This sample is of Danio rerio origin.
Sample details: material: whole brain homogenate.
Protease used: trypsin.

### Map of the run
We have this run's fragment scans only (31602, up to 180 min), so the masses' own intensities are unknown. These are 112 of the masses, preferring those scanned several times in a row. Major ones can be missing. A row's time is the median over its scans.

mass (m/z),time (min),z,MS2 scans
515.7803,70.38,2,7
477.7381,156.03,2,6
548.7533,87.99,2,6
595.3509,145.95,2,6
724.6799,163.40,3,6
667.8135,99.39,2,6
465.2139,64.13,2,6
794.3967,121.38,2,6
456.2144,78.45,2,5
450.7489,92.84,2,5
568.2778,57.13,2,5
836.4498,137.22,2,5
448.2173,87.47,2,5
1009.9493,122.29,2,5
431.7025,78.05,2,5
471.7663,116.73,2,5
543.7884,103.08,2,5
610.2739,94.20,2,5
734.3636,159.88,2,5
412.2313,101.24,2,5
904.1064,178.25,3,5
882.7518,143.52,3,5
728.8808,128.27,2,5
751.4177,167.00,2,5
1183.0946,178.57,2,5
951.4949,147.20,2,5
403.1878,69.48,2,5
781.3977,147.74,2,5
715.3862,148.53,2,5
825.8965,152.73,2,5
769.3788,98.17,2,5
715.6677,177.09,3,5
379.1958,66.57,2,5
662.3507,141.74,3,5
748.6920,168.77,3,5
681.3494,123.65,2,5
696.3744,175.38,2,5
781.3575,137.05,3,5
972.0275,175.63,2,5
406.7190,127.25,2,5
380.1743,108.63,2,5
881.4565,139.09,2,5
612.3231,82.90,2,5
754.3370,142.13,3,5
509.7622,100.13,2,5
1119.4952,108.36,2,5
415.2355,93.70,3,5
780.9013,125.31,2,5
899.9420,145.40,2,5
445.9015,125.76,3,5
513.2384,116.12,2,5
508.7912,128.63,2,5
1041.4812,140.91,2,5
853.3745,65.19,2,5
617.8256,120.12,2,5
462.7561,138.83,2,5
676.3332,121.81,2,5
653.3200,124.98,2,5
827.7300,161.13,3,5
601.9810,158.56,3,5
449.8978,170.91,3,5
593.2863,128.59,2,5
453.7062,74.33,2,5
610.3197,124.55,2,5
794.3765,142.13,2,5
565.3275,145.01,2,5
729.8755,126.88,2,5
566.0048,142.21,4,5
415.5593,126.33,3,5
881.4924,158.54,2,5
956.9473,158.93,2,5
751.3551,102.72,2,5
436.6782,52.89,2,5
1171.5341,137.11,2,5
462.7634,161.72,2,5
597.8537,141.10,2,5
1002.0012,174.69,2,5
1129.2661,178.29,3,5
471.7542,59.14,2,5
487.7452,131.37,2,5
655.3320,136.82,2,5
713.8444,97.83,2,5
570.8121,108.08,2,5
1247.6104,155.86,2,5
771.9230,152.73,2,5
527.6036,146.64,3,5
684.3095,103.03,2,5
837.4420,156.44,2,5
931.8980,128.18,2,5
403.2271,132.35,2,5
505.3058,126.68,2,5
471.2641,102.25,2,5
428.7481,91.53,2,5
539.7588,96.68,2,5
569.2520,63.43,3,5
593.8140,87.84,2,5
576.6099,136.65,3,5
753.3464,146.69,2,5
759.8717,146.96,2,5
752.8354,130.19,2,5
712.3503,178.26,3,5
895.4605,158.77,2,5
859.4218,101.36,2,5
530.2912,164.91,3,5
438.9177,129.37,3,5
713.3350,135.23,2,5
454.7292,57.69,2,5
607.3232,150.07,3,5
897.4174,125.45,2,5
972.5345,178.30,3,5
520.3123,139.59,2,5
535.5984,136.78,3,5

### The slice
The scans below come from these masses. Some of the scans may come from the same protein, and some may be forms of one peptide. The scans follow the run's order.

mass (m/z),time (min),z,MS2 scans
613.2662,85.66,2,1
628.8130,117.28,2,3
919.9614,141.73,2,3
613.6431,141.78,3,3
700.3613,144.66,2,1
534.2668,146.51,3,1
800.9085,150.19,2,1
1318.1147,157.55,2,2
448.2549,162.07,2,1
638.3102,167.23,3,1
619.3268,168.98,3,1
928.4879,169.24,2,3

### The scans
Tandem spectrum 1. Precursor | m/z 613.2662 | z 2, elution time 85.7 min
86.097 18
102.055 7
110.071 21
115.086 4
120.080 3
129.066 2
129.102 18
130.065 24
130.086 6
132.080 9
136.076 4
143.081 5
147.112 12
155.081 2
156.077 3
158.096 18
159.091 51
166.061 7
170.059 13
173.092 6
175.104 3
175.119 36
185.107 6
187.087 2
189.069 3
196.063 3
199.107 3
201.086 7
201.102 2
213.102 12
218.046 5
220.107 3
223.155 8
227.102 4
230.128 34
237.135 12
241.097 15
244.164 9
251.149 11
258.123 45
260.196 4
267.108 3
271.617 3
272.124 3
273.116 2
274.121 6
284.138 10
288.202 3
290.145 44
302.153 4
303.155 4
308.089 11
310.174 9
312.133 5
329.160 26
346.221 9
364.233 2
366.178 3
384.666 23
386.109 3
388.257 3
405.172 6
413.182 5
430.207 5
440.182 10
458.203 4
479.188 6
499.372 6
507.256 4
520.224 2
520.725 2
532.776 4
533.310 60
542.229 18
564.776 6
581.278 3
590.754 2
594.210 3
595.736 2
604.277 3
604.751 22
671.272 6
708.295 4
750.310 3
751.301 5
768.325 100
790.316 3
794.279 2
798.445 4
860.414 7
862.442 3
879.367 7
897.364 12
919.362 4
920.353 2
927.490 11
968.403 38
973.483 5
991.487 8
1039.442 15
Assignments:
| m/z | ion |
|---|---|
| 175.119 | y(1) +R |
| 290.145 | y(2) +D |
| 405.172 | y(3) +D |
| 542.229 | y(4) +H |
| 671.272 | y(5) +E |
| 768.325 | y(6) +P |
| 384.666 | y(6) 2+ |
| 897.364 | y(7) +E |
| 968.403 | y(8) +A |
| 1039.442 | y(9) +A |
| 520.224 | y(9) 2+ |
| 258.123 | b(2) +WA |
| 329.160 | b(3) +A |
| 458.203 | b(4) +E |
| 273.116 | y(2)-NH3 |
| 750.310 | y(6)-H2O |
| 751.301 | y(6)-NH3 |
| 440.182 | y(7)-H2O 2+ |
| 230.128 | a(2) |
| 430.207 | a(4) |
| 604.751 | precursor-NH3 2+ |
| 115.086 | AA-CO internal |
| 143.081 | AA internal |
| 173.092 | AE-CO internal |
| 199.107 | EP-CO internal |
| 201.086 | AE internal |
| 227.102 | EP internal |
| 267.108 | EH internal |
| 272.124 | AAE internal |
| 479.188 | PEHD internal |
| 594.210 | PEHDD internal |
| 102.055 | imm. E |
| 110.071 | imm. H |
| 159.091 | imm. W |
| 520.725 | y(9) 2+ isotope |
Peptide matches: {"WAAEPEHDDR": 0.99}

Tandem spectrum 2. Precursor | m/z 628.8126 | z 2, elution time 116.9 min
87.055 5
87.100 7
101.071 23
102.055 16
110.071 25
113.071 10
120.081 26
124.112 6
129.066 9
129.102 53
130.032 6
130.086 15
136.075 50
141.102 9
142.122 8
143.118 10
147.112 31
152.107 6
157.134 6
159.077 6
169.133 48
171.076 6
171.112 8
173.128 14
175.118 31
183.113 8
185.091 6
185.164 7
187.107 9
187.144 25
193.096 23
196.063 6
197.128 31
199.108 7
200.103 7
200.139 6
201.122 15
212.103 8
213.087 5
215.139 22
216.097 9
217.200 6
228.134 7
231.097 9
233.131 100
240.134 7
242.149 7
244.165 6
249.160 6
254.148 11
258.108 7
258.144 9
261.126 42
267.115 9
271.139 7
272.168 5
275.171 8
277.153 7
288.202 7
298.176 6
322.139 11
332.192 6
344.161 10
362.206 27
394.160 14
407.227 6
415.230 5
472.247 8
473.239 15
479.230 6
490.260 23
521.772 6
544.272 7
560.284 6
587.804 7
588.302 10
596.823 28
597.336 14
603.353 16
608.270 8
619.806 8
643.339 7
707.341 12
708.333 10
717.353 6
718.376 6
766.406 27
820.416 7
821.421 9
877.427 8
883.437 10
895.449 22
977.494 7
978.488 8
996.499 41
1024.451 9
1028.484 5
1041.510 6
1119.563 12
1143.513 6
Assignments:
| m/z | ion |
|---|---|
| 147.112 | y(1) +K |
| 275.171 | y(2) +Q |
| 362.206 | y(3) +S |
| 490.260 | y(4) +Q |
| 766.406 | y(6) +YI |
| 895.449 | y(7) +E |
| 996.499 | y(8) +T |
| 261.126 | b(2) +M(ox)L |
| 129.102 | y(1)-H2O |
| 130.086 | y(1)-NH3 |
| 258.144 | y(2)-NH3 |
| 472.247 | y(4)-H2O |
| 473.239 | y(4)-NH3 |
| 978.488 | y(8)-H2O |
| 197.128 | b(2)-CH4SO |
| 298.176 | b(3)-CH4SO |
| 344.161 | b(3)-H2O |
| 233.131 | a(2) |
| 619.806 | precursor-H2O 2+ |
| 394.160 | TEY internal |
| 101.071 | imm. Q |
| 102.055 | imm. E |
| 136.075 | imm. Y |
Peptide matches: {"M(ox)LTEYIQSQK": 0.99}

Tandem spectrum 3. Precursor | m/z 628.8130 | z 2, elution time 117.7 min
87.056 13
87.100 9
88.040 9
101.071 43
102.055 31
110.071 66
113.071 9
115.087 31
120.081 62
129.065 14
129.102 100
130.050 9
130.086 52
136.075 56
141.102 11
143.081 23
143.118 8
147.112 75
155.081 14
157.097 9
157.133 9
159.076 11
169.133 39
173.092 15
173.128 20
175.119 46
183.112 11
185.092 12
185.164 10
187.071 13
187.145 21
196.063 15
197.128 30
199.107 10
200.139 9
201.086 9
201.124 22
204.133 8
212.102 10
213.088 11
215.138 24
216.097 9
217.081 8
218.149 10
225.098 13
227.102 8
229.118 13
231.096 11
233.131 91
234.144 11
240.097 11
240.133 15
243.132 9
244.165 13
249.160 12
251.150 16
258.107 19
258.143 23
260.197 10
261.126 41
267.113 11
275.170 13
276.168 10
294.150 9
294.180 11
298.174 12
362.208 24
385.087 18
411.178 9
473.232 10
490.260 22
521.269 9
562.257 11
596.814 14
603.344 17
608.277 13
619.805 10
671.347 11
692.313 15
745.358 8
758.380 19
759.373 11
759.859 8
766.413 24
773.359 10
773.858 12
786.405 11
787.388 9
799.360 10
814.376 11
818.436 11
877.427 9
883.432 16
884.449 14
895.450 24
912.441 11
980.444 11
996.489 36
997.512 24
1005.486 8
The same precursor as scan 2. The peaks in common include that scan's b(2), y(1), y(2), y(4), y(6), y(7) and y(8).
Assignments:
| m/z | ion |
|---|---|
| 147.112 | y(1) +K |
| 275.170 | y(2) +Q |
| 490.260 | y(4) +QS |
| 603.344 | y(5) +I |
| 766.413 | y(6) +Y |
| 895.450 | y(7) +E |
| 996.489 | y(8) +T |
| 261.126 | b(2) +M(ox)L |
| 129.102 | y(1)-H2O |
| 130.086 | y(1)-NH3 |
| 258.143 | y(2)-NH3 |
| 473.232 | y(4)-NH3 |
| 197.128 | b(2)-CH4SO |
| 298.174 | b(3)-CH4SO |
| 233.131 | a(2) |
| 596.814 | precursor-CH4SO 2+ |
| 619.805 | precursor-H2O 2+ |
| 101.071 | imm. Q |
| 102.055 | imm. E |
| 136.075 | imm. Y |
Peptide matches: {"M(ox)LTEYIQSQK": 0.99}

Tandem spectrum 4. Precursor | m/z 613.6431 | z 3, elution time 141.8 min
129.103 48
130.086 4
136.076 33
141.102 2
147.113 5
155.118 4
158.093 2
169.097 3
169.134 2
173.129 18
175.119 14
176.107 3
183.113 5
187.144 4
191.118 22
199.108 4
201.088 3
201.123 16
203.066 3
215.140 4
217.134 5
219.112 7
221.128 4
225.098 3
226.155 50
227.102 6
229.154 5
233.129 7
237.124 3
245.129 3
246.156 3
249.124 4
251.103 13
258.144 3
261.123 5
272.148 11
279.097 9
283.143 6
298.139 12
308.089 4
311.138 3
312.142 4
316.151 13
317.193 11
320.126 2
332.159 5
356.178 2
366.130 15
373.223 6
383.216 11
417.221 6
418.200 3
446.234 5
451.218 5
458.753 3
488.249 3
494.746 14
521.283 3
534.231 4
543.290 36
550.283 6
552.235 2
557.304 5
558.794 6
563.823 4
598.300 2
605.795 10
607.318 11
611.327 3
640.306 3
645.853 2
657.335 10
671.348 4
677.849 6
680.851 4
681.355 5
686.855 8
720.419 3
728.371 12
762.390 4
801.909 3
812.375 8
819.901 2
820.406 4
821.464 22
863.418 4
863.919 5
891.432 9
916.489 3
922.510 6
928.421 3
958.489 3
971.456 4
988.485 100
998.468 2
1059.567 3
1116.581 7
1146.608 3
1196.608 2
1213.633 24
Assignments:
| m/z | ion |
|---|---|
| 175.119 | y(1) +R |
| 246.156 | y(2) +A |
| 317.193 | y(3) +A |
| 446.234 | y(4) +E |
| 543.290 | y(5) +P |
| 272.148 | y(5) 2+ |
| 657.335 | y(6) +N |
| 728.371 | y(7) +A |
| 891.432 | y(8) +Y |
| 988.485 | y(9) +P |
| 494.746 | y(9) 2+ |
| 1116.581 | y(10) +K |
| 558.794 | y(10) 2+ |
| 1213.633 | y(11) +P |
| 607.318 | y(11) 2+ |
| 680.851 | y(12) 2+ +F |
| 762.390 | y(13) 2+ +Y |
| 819.901 | y(14) 2+ +D |
| 863.418 | y(15) 2+ +S |
| 201.123 | b(2) +LS |
| 316.151 | b(3) +D |
| 158.093 | y(1)-NH3 |
| 640.306 | y(6)-NH3 |
| 356.178 | y(7)-NH3 2+ |
| 971.456 | y(9)-NH3 |
| 550.283 | y(10)-NH3 2+ |
| 1196.608 | y(11)-NH3 |
| 183.113 | b(2)-H2O |
| 298.139 | b(3)-H2O |
| 173.129 | a(2) |
| 199.108 | PE-CO internal |
| 201.088 | EA internal |
| 203.066 | SD internal |
| 217.134 | FP-CO internal |
| 226.155 | PK internal |
| 227.102 | PE internal |
| 233.129 | PY-CO internal |
| 245.129 | FP internal |
| 251.103 | DY-CO internal |
| 261.123 | PY internal |
| 279.097 | DY internal |
| 283.143 | ANP internal |
| 311.138 | YF internal |
| 332.159 | PYA internal |
| 366.130 | SDY internal |
| 373.223 | FPK internal |
| 671.348 | PKPYAN internal |
| 136.076 | imm. Y |
| 681.355 | y(12) 2+ isotope |
| 820.406 | y(14) 2+ isotope |
| 863.919 | y(15) 2+ isotope |
Peptide matches: {"LSDYFPKPYANPEAAR": 0.99}

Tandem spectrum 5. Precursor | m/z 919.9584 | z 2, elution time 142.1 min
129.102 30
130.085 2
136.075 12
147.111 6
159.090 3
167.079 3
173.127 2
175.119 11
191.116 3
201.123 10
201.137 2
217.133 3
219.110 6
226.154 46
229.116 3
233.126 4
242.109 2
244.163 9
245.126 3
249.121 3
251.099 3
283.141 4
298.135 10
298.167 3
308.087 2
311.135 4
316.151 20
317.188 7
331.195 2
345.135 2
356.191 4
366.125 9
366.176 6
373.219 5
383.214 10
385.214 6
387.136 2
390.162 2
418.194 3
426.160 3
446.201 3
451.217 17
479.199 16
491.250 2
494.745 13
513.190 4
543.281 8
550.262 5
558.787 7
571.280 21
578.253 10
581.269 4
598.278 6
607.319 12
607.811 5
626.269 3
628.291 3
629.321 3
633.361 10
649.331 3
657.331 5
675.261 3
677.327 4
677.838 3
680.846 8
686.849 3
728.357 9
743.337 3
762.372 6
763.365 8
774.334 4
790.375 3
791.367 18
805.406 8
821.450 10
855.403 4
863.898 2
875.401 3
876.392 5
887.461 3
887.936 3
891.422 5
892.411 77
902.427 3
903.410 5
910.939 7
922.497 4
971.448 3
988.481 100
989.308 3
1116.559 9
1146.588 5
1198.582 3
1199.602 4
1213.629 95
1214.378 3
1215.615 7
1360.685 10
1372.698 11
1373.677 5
Same neutral mass as scan 4, in a different charge state and at about the same time. The peaks in common include scan 4's y(9), y(9) 2+, y(10), y(10) 2+, y(11), y(11) 2+, y(12) 2+ and y(13) 2+.
Assignments:
| m/z | ion |
|---|---|
| 175.119 | y(1) +R |
| 317.188 | y(3) +AA |
| 543.281 | y(5) +PE |
| 657.331 | y(6) +N |
| 728.357 | y(7) +A |
| 891.422 | y(8) +Y |
| 988.481 | y(9) +P |
| 494.745 | y(9) 2+ |
| 1116.559 | y(10) +K |
| 558.787 | y(10) 2+ |
| 1213.629 | y(11) +P |
| 607.319 | y(11) 2+ |
| 1360.685 | y(12) +F |
| 680.846 | y(12) 2+ |
| 762.372 | y(13) 2+ +Y |
| 201.123 | b(2) +LS |
| 316.151 | b(3) +D |
| 479.199 | b(4) +Y |
| 626.269 | b(5) +F |
| 971.448 | y(9)-NH3 |
| 298.135 | b(3)-H2O |
| 173.127 | a(2) |
| 451.217 | a(4) |
| 598.278 | a(5) |
| 910.939 | precursor-H2O 2+ |
| 217.133 | FP-CO internal |
| 226.154 | PK internal |
| 245.126 | FP internal |
| 283.141 | YF-CO internal |
| 311.135 | YF internal |
| 366.125 | SDY internal |
| 373.219 | FPK internal |
| 426.160 | DYF internal |
| 446.201 | PYAN internal |
| 513.190 | SDYF internal |
| 136.075 | imm. Y |
Peptide matches: {"LSDYFPKPYANPEAAR": 0.99}

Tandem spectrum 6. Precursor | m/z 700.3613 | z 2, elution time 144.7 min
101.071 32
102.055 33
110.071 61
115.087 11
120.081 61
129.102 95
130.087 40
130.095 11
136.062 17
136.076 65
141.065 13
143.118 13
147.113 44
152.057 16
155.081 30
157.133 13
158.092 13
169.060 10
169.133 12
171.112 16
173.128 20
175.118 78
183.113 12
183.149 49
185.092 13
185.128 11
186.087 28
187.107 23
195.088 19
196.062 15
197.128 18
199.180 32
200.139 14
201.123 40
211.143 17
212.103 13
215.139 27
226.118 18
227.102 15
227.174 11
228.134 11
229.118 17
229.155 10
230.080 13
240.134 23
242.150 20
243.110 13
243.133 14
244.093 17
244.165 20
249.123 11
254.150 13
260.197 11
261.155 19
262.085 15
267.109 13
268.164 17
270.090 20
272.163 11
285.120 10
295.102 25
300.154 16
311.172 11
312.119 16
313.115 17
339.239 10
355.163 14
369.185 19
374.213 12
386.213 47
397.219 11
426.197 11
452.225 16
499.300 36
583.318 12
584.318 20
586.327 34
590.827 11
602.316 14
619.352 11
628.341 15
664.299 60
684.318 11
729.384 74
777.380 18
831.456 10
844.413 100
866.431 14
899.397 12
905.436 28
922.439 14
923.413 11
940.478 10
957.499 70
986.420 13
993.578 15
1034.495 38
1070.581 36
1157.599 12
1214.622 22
Assignments:
| m/z | ion |
|---|---|
| 175.118 | y(1) +R |
| 386.213 | y(3) +PN |
| 499.300 | y(4) +L |
| 628.341 | y(5) +E |
| 729.384 | y(6) +T |
| 844.413 | y(7) +D |
| 957.499 | y(8) +L |
| 1070.581 | y(9) +L |
| 1214.622 | y(11) +GS |
| 186.087 | b(2) +AN |
| 243.110 | b(3) +G |
| 369.185 | y(3)-NH3 |
| 940.478 | y(8)-NH3 |
| 169.060 | b(2)-NH3 |
| 313.115 | b(4)-NH3 |
| 426.197 | b(5)-NH3 |
| 158.092 | a(2) |
| 102.055 | imm. E |
Peptide matches: {"ANGSLLDTELPNR": 0.99}

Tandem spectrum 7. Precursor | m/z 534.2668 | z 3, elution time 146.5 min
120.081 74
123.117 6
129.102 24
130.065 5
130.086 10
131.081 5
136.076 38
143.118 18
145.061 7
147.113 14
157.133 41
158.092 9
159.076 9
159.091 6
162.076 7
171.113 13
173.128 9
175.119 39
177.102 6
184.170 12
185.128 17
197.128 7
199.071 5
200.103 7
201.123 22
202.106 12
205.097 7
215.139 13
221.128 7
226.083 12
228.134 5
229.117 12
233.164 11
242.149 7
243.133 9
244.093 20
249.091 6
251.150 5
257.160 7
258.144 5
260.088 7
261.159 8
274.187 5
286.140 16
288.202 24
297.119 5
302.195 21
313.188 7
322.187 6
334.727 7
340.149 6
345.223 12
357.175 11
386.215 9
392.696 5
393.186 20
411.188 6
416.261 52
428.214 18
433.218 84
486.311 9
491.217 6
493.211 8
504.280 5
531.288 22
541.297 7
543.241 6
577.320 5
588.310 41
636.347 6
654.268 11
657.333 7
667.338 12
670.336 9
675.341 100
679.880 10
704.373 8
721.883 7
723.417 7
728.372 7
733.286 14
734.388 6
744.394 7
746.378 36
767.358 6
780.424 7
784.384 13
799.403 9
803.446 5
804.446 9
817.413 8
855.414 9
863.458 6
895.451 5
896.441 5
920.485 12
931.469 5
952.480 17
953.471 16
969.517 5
Assignments:
| m/z | ion |
|---|---|
| 175.119 | y(1) +R |
| 274.187 | y(2) +V |
| 345.223 | y(3) +A |
| 416.261 | y(4) +A |
| 531.288 | y(5) +D |
| 588.310 | y(6) +G |
| 675.341 | y(7) +S |
| 746.378 | y(8) +A |
| 817.413 | y(9) +A |
| 185.128 | b(2) +AL |
| 313.188 | b(3) +Q |
| 428.214 | b(4) +D |
| 541.297 | b(5) +L |
| 670.336 | b(6) +E |
| 784.384 | b(7) +N |
| 855.414 | b(8) +A |
| 158.092 | y(1)-NH3 |
| 257.160 | y(2)-NH3 |
| 657.333 | y(7)-H2O |
| 728.372 | y(8)-H2O |
| 799.403 | y(9)-H2O |
| 411.188 | b(4)-NH3 |
| 767.358 | b(7)-NH3 |
| 157.133 | a(2) |
| 242.149 | AAV internal |
| 244.093 | GDA internal |
| 260.088 | SGD internal |
| 357.175 | LQD internal |
Peptide matches: {"ALQDLENAASGDAAVR": 0.99}

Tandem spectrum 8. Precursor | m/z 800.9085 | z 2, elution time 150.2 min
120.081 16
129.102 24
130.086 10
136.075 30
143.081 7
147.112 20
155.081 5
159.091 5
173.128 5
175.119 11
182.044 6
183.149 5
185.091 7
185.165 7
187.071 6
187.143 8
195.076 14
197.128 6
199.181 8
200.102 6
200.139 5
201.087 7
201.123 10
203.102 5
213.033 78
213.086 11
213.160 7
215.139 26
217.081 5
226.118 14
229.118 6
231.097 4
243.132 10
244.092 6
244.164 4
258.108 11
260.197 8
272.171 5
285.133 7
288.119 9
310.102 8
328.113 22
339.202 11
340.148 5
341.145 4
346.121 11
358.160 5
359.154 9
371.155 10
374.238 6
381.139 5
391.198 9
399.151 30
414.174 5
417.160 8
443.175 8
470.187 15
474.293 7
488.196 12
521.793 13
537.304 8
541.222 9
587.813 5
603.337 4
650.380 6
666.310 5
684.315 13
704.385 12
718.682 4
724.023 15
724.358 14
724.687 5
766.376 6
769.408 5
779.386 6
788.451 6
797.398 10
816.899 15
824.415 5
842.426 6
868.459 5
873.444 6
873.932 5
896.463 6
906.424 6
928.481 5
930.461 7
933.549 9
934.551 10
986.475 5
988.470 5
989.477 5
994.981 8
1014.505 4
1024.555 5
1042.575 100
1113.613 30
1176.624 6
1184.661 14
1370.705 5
Assignments:
| m/z | ion |
|---|---|
| 147.112 | y(1) +K |
| 474.293 | y(4) +DLV |
| 603.337 | y(5) +E |
| 704.385 | y(6) +T |
| 1042.575 | y(9) +PQL |
| 521.793 | y(9) 2+ |
| 1113.613 | y(10) +A |
| 1184.661 | y(11) +A |
| 1370.705 | y(13) +DA |
| 231.097 | b(2) +ET |
| 346.121 | b(3) +D |
| 417.160 | b(4) +A |
| 488.196 | b(5) +A |
| 129.102 | y(1)-H2O |
| 130.086 | y(1)-NH3 |
| 928.481 | y(8)-NH3 |
| 1024.555 | y(9)-H2O |
| 213.086 | b(2)-H2O |
| 328.113 | b(3)-H2O |
| 399.151 | b(4)-H2O |
| 470.187 | b(5)-H2O |
| 541.222 | b(6)-H2O |
| 203.102 | a(2) |
| 258.108 | DAA internal |
| 288.119 | TDA internal |
| 339.202 | PQL internal |
| 340.148 | EDL-H2O internal |
| 358.160 | EDL internal |
| 359.154 | TDAA internal |
| 684.315 | PQLTED internal |
Peptide matches: {"ETDAAAPQLTEDLVK": 0.99}

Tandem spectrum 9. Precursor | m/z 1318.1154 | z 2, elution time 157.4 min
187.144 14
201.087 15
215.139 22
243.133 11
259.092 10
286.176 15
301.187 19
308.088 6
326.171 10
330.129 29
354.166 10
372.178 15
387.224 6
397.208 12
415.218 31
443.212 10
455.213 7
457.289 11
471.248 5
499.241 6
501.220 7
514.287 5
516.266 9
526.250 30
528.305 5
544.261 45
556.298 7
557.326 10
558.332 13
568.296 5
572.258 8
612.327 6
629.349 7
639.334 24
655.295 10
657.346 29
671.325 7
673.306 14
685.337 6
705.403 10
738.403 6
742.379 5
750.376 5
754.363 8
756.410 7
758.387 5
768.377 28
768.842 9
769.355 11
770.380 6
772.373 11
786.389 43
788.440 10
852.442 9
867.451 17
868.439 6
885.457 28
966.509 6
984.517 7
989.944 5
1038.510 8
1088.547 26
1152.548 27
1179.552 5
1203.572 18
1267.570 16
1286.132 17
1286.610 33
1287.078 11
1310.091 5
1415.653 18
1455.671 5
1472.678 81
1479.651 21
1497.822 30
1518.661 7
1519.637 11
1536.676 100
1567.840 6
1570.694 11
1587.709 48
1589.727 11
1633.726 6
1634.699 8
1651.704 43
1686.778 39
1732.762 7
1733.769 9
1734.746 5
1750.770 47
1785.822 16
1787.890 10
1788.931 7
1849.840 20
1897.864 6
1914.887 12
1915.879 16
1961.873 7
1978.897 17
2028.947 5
Assignments:
| m/z | ion |
|---|---|
| 301.187 | y(3) +PGK |
| 457.289 | y(4) +R |
| 558.332 | y(5) +T |
| 705.403 | y(6) +F |
| 852.442 | y(7) +M(ox) |
| 1038.510 | y(9) +GE |
| 1152.548 | y(10) +N |
| 1267.570 | y(11) +D |
| 1479.651 | y(13) +PD |
| 1536.676 | y(14) +G |
| 768.842 | y(14) 2+ |
| 1651.704 | y(15) +D |
| 1750.770 | y(16) +V |
| 1849.840 | y(17) +V |
| 1978.897 | y(18) +E |
| 989.944 | y(18) 2+ |
| 215.139 | b(2) +TL |
| 286.176 | b(3) +A |
| 415.218 | b(4) +E |
| 544.261 | b(5) +E |
| 657.346 | b(6) +I |
| 786.389 | b(7) +E |
| 885.457 | b(8) +V |
| 984.517 | b(9) +V |
| 788.440 | y(7)-CH4SO |
| 1088.547 | y(10)-CH4SO |
| 1203.572 | y(11)-CH4SO |
| 1415.653 | y(13)-CH4SO |
| 1472.678 | y(14)-CH4SO |
| 1518.661 | y(14)-H2O |
| 1519.637 | y(14)-NH3 |
| 1587.709 | y(15)-CH4SO |
| 1686.778 | y(16)-CH4SO |
| 1732.762 | y(16)-H2O |
| 1914.887 | y(18)-CH4SO |
| 1961.873 | y(18)-NH3 |
| 397.208 | b(4)-H2O |
| 526.250 | b(5)-H2O |
| 639.334 | b(6)-H2O |
| 768.377 | b(7)-H2O |
| 867.451 | b(8)-H2O |
| 966.509 | b(9)-H2O |
| 187.144 | a(2) |
| 387.224 | a(4) |
| 516.266 | a(5) |
| 629.349 | a(6) |
| 201.087 | AE internal |
| 243.133 | EI internal |
| 259.092 | EE internal |
| 330.129 | AEE internal |
| 354.166 | EEI-H2O internal |
| 372.178 | EEI internal |
| 443.212 | LAEE internal |
| 471.248 | EIEV internal |
| 501.220 | EEIE internal |
| 1733.769 | y(16)-H2O isotope |
| 1915.879 | y(18)-CH4SO isotope |
Peptide matches: {"TLAEEIEVVDGPDDNGEM(ox)FTRPGK": 0.99}

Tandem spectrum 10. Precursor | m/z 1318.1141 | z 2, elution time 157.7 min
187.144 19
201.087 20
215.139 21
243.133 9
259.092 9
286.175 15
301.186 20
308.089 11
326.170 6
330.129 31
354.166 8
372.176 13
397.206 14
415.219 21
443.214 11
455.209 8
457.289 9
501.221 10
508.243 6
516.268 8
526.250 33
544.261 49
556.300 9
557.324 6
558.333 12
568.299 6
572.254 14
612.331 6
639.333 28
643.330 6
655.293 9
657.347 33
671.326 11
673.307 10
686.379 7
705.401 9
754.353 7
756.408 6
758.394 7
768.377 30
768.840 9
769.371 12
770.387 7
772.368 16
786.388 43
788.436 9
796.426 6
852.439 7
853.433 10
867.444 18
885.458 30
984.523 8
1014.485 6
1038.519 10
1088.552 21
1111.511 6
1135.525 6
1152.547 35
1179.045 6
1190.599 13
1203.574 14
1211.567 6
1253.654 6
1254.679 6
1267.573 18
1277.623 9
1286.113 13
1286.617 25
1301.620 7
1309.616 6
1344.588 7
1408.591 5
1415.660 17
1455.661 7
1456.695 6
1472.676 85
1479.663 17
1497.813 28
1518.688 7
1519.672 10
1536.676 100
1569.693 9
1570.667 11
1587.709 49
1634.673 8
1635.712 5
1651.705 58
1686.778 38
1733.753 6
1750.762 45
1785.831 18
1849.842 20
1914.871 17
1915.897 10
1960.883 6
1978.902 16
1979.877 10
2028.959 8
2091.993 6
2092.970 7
Same precursor as scan 9 and at about the same time. Shared peaks include scan 9's y(11), y(13), y(14), y(14) 2+, y(15), y(16), y(17) and y(18).
Assignments:
| m/z | ion |
|---|---|
| 301.186 | y(3) +PGK |
| 457.289 | y(4) +R |
| 558.333 | y(5) +T |
| 705.401 | y(6) +F |
| 852.439 | y(7) +M(ox) |
| 1152.547 | y(10) +NGE |
| 1267.573 | y(11) +D |
| 1479.663 | y(13) +PD |
| 1536.676 | y(14) +G |
| 768.840 | y(14) 2+ |
| 1651.705 | y(15) +D |
| 1750.762 | y(16) +V |
| 1849.842 | y(17) +V |
| 1978.902 | y(18) +E |
| 215.139 | b(2) +TL |
| 286.175 | b(3) +A |
| 415.219 | b(4) +E |
| 544.261 | b(5) +E |
| 657.347 | b(6) +I |
| 786.388 | b(7) +E |
| 885.458 | b(8) +V |
| 984.523 | b(9) +V |
| 788.436 | y(7)-CH4SO |
| 1088.552 | y(10)-CH4SO |
| 1135.525 | y(10)-NH3 |
| 1203.574 | y(11)-CH4SO |
| 1415.660 | y(13)-CH4SO |
| 1472.676 | y(14)-CH4SO |
| 1587.709 | y(15)-CH4SO |
| 1634.673 | y(15)-NH3 |
| 1686.778 | y(16)-CH4SO |
| 1733.753 | y(16)-NH3 |
| 1785.831 | y(17)-CH4SO |
| 1914.871 | y(18)-CH4SO |
| 1960.883 | y(18)-H2O |
| 397.206 | b(4)-H2O |
| 526.250 | b(5)-H2O |
| 639.333 | b(6)-H2O |
| 768.377 | b(7)-H2O |
| 867.444 | b(8)-H2O |
| 187.144 | a(2) |
| 516.268 | a(5) |
| 758.394 | a(7) |
| 1286.113 | precursor-CH4SO 2+ |
| 1309.616 | precursor-NH3 2+ |
| 201.087 | AE internal |
| 243.133 | EI internal |
| 259.092 | EE internal |
| 330.129 | AEE internal |
| 354.166 | EEI-H2O internal |
| 372.176 | EEI internal |
| 443.214 | LAEE internal |
| 501.221 | EEIE internal |
| 1286.617 | precursor-CH4SO 2+ isotope |
Peptide matches: {"TLAEEIEVVDGPDDNGEM(ox)FTRPGK": 0.99}

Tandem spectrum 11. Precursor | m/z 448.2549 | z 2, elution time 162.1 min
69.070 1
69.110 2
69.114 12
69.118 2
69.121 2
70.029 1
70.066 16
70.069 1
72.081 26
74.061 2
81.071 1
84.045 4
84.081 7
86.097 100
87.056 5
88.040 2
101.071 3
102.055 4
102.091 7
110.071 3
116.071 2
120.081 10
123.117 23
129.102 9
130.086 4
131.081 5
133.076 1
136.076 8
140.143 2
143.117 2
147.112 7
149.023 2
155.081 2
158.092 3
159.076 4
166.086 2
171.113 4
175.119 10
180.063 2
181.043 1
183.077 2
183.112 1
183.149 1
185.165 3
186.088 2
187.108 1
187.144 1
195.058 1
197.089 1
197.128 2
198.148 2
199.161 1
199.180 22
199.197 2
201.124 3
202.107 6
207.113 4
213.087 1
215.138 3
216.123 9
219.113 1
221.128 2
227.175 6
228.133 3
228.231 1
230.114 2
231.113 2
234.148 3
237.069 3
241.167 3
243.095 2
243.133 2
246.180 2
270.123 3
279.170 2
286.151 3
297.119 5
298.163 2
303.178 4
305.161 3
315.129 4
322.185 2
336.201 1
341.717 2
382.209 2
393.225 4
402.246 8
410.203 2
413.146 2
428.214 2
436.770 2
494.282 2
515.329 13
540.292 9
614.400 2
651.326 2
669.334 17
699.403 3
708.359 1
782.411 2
Assignments:
| m/z | ion |
|---|---|
| 175.119 | y(1) +R |
| 322.185 | y(2) +F |
| 393.225 | y(3) +A |
| 540.292 | y(4) +F |
| 669.334 | y(5) +E |
| 782.411 | y(6) +L |
| 227.175 | b(2) +LL |
| 158.092 | y(1)-NH3 |
| 305.161 | y(2)-NH3 |
| 651.326 | y(5)-H2O |
| 199.180 | a(2) |
| 84.045 | imm. E-H2O |
| 86.097 | imm. L/I |
| 102.055 | imm. E |
| 120.081 | imm. F |
Peptide matches: {"LLEFAFR": 0.99}
Another precursor seems to contribute: EANLLNAVIVQR [z=3] - y(2) 303.178, b(3) 315.129, y(3) 402.246, b(4) 428.214, y(4) 515.329, y(5) 614.400

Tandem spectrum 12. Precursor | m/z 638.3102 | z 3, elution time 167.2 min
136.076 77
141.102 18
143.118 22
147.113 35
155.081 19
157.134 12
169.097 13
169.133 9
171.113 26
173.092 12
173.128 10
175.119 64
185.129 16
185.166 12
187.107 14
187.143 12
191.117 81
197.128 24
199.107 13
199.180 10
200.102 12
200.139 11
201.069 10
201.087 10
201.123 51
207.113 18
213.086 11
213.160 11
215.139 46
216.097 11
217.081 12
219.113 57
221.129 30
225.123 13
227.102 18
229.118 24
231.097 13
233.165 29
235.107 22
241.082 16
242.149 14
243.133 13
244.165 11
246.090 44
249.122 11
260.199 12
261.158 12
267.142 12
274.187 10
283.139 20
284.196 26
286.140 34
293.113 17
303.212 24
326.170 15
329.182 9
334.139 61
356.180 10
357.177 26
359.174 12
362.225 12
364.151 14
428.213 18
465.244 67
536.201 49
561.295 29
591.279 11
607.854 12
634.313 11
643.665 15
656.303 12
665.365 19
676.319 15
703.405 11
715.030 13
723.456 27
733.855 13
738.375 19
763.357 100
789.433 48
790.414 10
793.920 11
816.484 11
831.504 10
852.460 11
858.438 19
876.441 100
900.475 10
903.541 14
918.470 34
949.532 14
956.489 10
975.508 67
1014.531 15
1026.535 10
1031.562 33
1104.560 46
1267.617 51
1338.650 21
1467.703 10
Assignments:
| m/z | ion |
|---|---|
| 175.119 | y(1) +R |
| 303.212 | y(2) +K |
| 561.295 | y(4) +EE |
| 676.319 | y(5) +D |
| 763.357 | y(6) +S |
| 876.441 | y(7) +L |
| 975.508 | y(8) +V |
| 1104.560 | y(9) +E |
| 1267.617 | y(10) +Y |
| 634.313 | y(10) 2+ |
| 1338.650 | y(11) +A |
| 733.855 | y(13) 2+ +GA |
| 219.113 | b(2) +FA |
| 334.139 | b(3) +D |
| 858.438 | y(7)-H2O |
| 191.117 | a(2) |
| 200.102 | GAA internal |
| 242.149 | LGA internal |
| 286.140 | DLG internal |
| 357.177 | ADLG internal |
| 364.151 | AYE internal |
| 136.076 | imm. Y |
Peptide matches: {"FADLGAAYEVLSDEEKR": 0.90}

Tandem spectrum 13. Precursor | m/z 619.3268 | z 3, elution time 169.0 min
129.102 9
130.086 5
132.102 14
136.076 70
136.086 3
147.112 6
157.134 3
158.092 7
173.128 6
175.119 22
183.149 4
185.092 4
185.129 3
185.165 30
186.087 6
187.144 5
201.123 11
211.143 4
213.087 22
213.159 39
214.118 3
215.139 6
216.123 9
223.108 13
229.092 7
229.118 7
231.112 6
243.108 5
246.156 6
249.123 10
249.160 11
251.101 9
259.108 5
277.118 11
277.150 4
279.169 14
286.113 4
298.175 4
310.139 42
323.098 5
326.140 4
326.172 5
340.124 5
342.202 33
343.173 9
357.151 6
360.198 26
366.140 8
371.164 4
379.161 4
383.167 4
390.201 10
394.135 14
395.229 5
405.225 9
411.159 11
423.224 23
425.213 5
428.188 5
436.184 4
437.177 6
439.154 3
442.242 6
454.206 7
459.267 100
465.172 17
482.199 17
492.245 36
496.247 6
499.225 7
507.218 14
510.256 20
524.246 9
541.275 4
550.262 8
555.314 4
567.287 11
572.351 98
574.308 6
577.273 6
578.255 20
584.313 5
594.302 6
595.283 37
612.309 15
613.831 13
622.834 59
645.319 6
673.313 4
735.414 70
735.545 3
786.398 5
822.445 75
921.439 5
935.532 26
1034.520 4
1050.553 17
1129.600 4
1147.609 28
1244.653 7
Assignments:
| m/z | ion |
|---|---|
| 175.119 | y(1) +R |
| 246.156 | y(2) +A |
| 360.198 | y(3) +N |
| 459.267 | y(4) +V |
| 572.351 | y(5) +I |
| 735.414 | y(6) +Y |
| 822.445 | y(7) +S |
| 935.532 | y(8) +L |
| 1050.553 | y(9) +D |
| 1147.609 | y(10) +P |
| 574.308 | y(10) 2+ |
| 1244.653 | y(11) +P |
| 622.834 | y(11) 2+ |
| 371.164 | b(4) |
| 428.188 | b(5) +G |
| 499.225 | b(6) +A |
| 612.309 | b(7) +L |
| 921.439 | b(10) +PPD |
| 1034.520 | b(11) +L |
| 158.092 | y(1)-NH3 |
| 343.173 | y(3)-NH3 |
| 442.242 | y(4)-NH3 |
| 1129.600 | y(10)-H2O |
| 613.831 | y(11)-H2O 2+ |
| 411.159 | b(5)-NH3 |
| 482.199 | b(6)-NH3 |
| 594.302 | b(7)-H2O |
| 595.283 | b(7)-NH3 |
| 584.313 | a(7) |
| 157.134 | AL-CO internal |
| 173.128 | LS-CO internal |
| 183.149 | LP-CO internal |
| 185.092 | PD-CO internal |
| 185.129 | AL internal |
| 185.165 | IV-CO internal |
| 186.087 | AN internal |
| 201.123 | LS internal |
| 211.143 | LP internal |
| 213.087 | PD internal |
| 213.159 | IV internal |
| 214.118 | VN internal |
| 223.108 | SY-CO internal |
| 229.092 | NN internal |
| 229.118 | DL internal |
| 243.108 | NGA internal |
| 251.101 | SY internal |
| 286.113 | NNG internal |
| 310.139 | PPD internal |
| 326.172 | PDL internal |
| 357.151 | ANNG internal |
| 423.224 | LPPD internal |
| 510.256 | PPDLS internal |
| 673.313 | PPDLSY internal |
| 136.076 | imm. Y |
Peptide matches: {"AANNGALPPDLSYIVNAR": 0.99}

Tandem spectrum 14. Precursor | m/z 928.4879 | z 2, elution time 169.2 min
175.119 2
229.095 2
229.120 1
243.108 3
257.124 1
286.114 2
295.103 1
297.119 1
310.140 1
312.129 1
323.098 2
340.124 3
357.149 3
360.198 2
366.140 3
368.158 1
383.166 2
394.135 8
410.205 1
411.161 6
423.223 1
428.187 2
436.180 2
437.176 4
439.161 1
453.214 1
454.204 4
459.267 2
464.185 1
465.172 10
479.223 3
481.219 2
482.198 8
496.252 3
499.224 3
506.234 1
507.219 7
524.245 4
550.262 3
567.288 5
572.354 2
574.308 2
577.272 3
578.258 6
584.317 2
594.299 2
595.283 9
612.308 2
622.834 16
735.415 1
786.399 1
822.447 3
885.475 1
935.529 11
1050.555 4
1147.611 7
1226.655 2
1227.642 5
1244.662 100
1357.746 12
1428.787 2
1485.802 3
Same neutral mass as scan 13, at another charge and at about the same time. The peaks in common include that scan's y(6), y(7), y(8), y(9), y(10), y(10) 2+, y(11) and y(11) 2+.
Assignments:
| m/z | ion |
|---|---|
| 175.119 | y(1) +R |
| 360.198 | y(3) +NA |
| 459.267 | y(4) +V |
| 572.354 | y(5) +I |
| 735.415 | y(6) +Y |
| 822.447 | y(7) +S |
| 935.529 | y(8) +L |
| 1050.555 | y(9) +D |
| 1147.611 | y(10) +P |
| 574.308 | y(10) 2+ |
| 1244.662 | y(11) +P |
| 622.834 | y(11) 2+ |
| 1357.746 | y(12) +L |
| 1428.787 | y(13) +A |
| 1485.802 | y(14) +G |
| 257.124 | b(3) +AAN |
| 428.187 | b(5) +NG |
| 499.224 | b(6) +A |
| 612.308 | b(7) +L |
| 1226.655 | y(11)-H2O |
| 1227.642 | y(11)-NH3 |
| 411.161 | b(5)-NH3 |
| 481.219 | b(6)-H2O |
| 482.198 | b(6)-NH3 |
| 594.299 | b(7)-H2O |
| 595.283 | b(7)-NH3 |
| 584.317 | a(7) |
| 243.108 | NGA internal |
| 286.114 | NNG internal |
| 310.140 | PPD internal |
| 357.149 | ANNG internal |
| 423.223 | LPPD internal |
Peptide matches: {"AANNGALPPDLSYIVNAR": 0.99}

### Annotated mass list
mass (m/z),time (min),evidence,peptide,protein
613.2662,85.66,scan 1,WAAEPEHDDR,cyc1
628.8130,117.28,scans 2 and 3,M(ox)LTEYIQSQK,rprd1b
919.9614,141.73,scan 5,LSDYFPKPYANPEAAR,cyc1
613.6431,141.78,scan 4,LSDYFPKPYANPEAAR,cyc1
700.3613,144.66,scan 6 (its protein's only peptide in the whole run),ANGSLLDTELPNR,chd7 (rests on one peptide)
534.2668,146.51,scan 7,ALQDLENAASGDAAVR,rprd1b
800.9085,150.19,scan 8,ETDAAAPQLTEDLVK,rprd1b
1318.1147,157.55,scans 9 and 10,TLAEEIEVVDGPDDNGEM(ox)FTRPGK,cyc1
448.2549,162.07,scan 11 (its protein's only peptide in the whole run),LLEFAFR,acsl1b (rests on one peptide)
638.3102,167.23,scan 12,FADLGAAYEVLSDEEKR,dnajb11
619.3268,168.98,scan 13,AANNGALPPDLSYIVNAR,cyc1
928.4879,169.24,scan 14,AANNGALPPDLSYIVNAR,cyc1

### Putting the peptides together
- Scans 1, 4, 5, 9, 10, 13 and 14: 4 peptides of Cytochrome c1, heme protein, mitochondrial (cyc1, Q3B7R0). These scans cover residues 129-186 and 258-267 of its 307 residues.
- Scans 2, 3, 7 and 8: 3 peptides of Regulation of nuclear pre-mRNA domain-containing protein 1B isoform X1 (rprd1b, A0A8M2B9C1). These scans cover residues 177-207 and 267-276 of its 336 residues.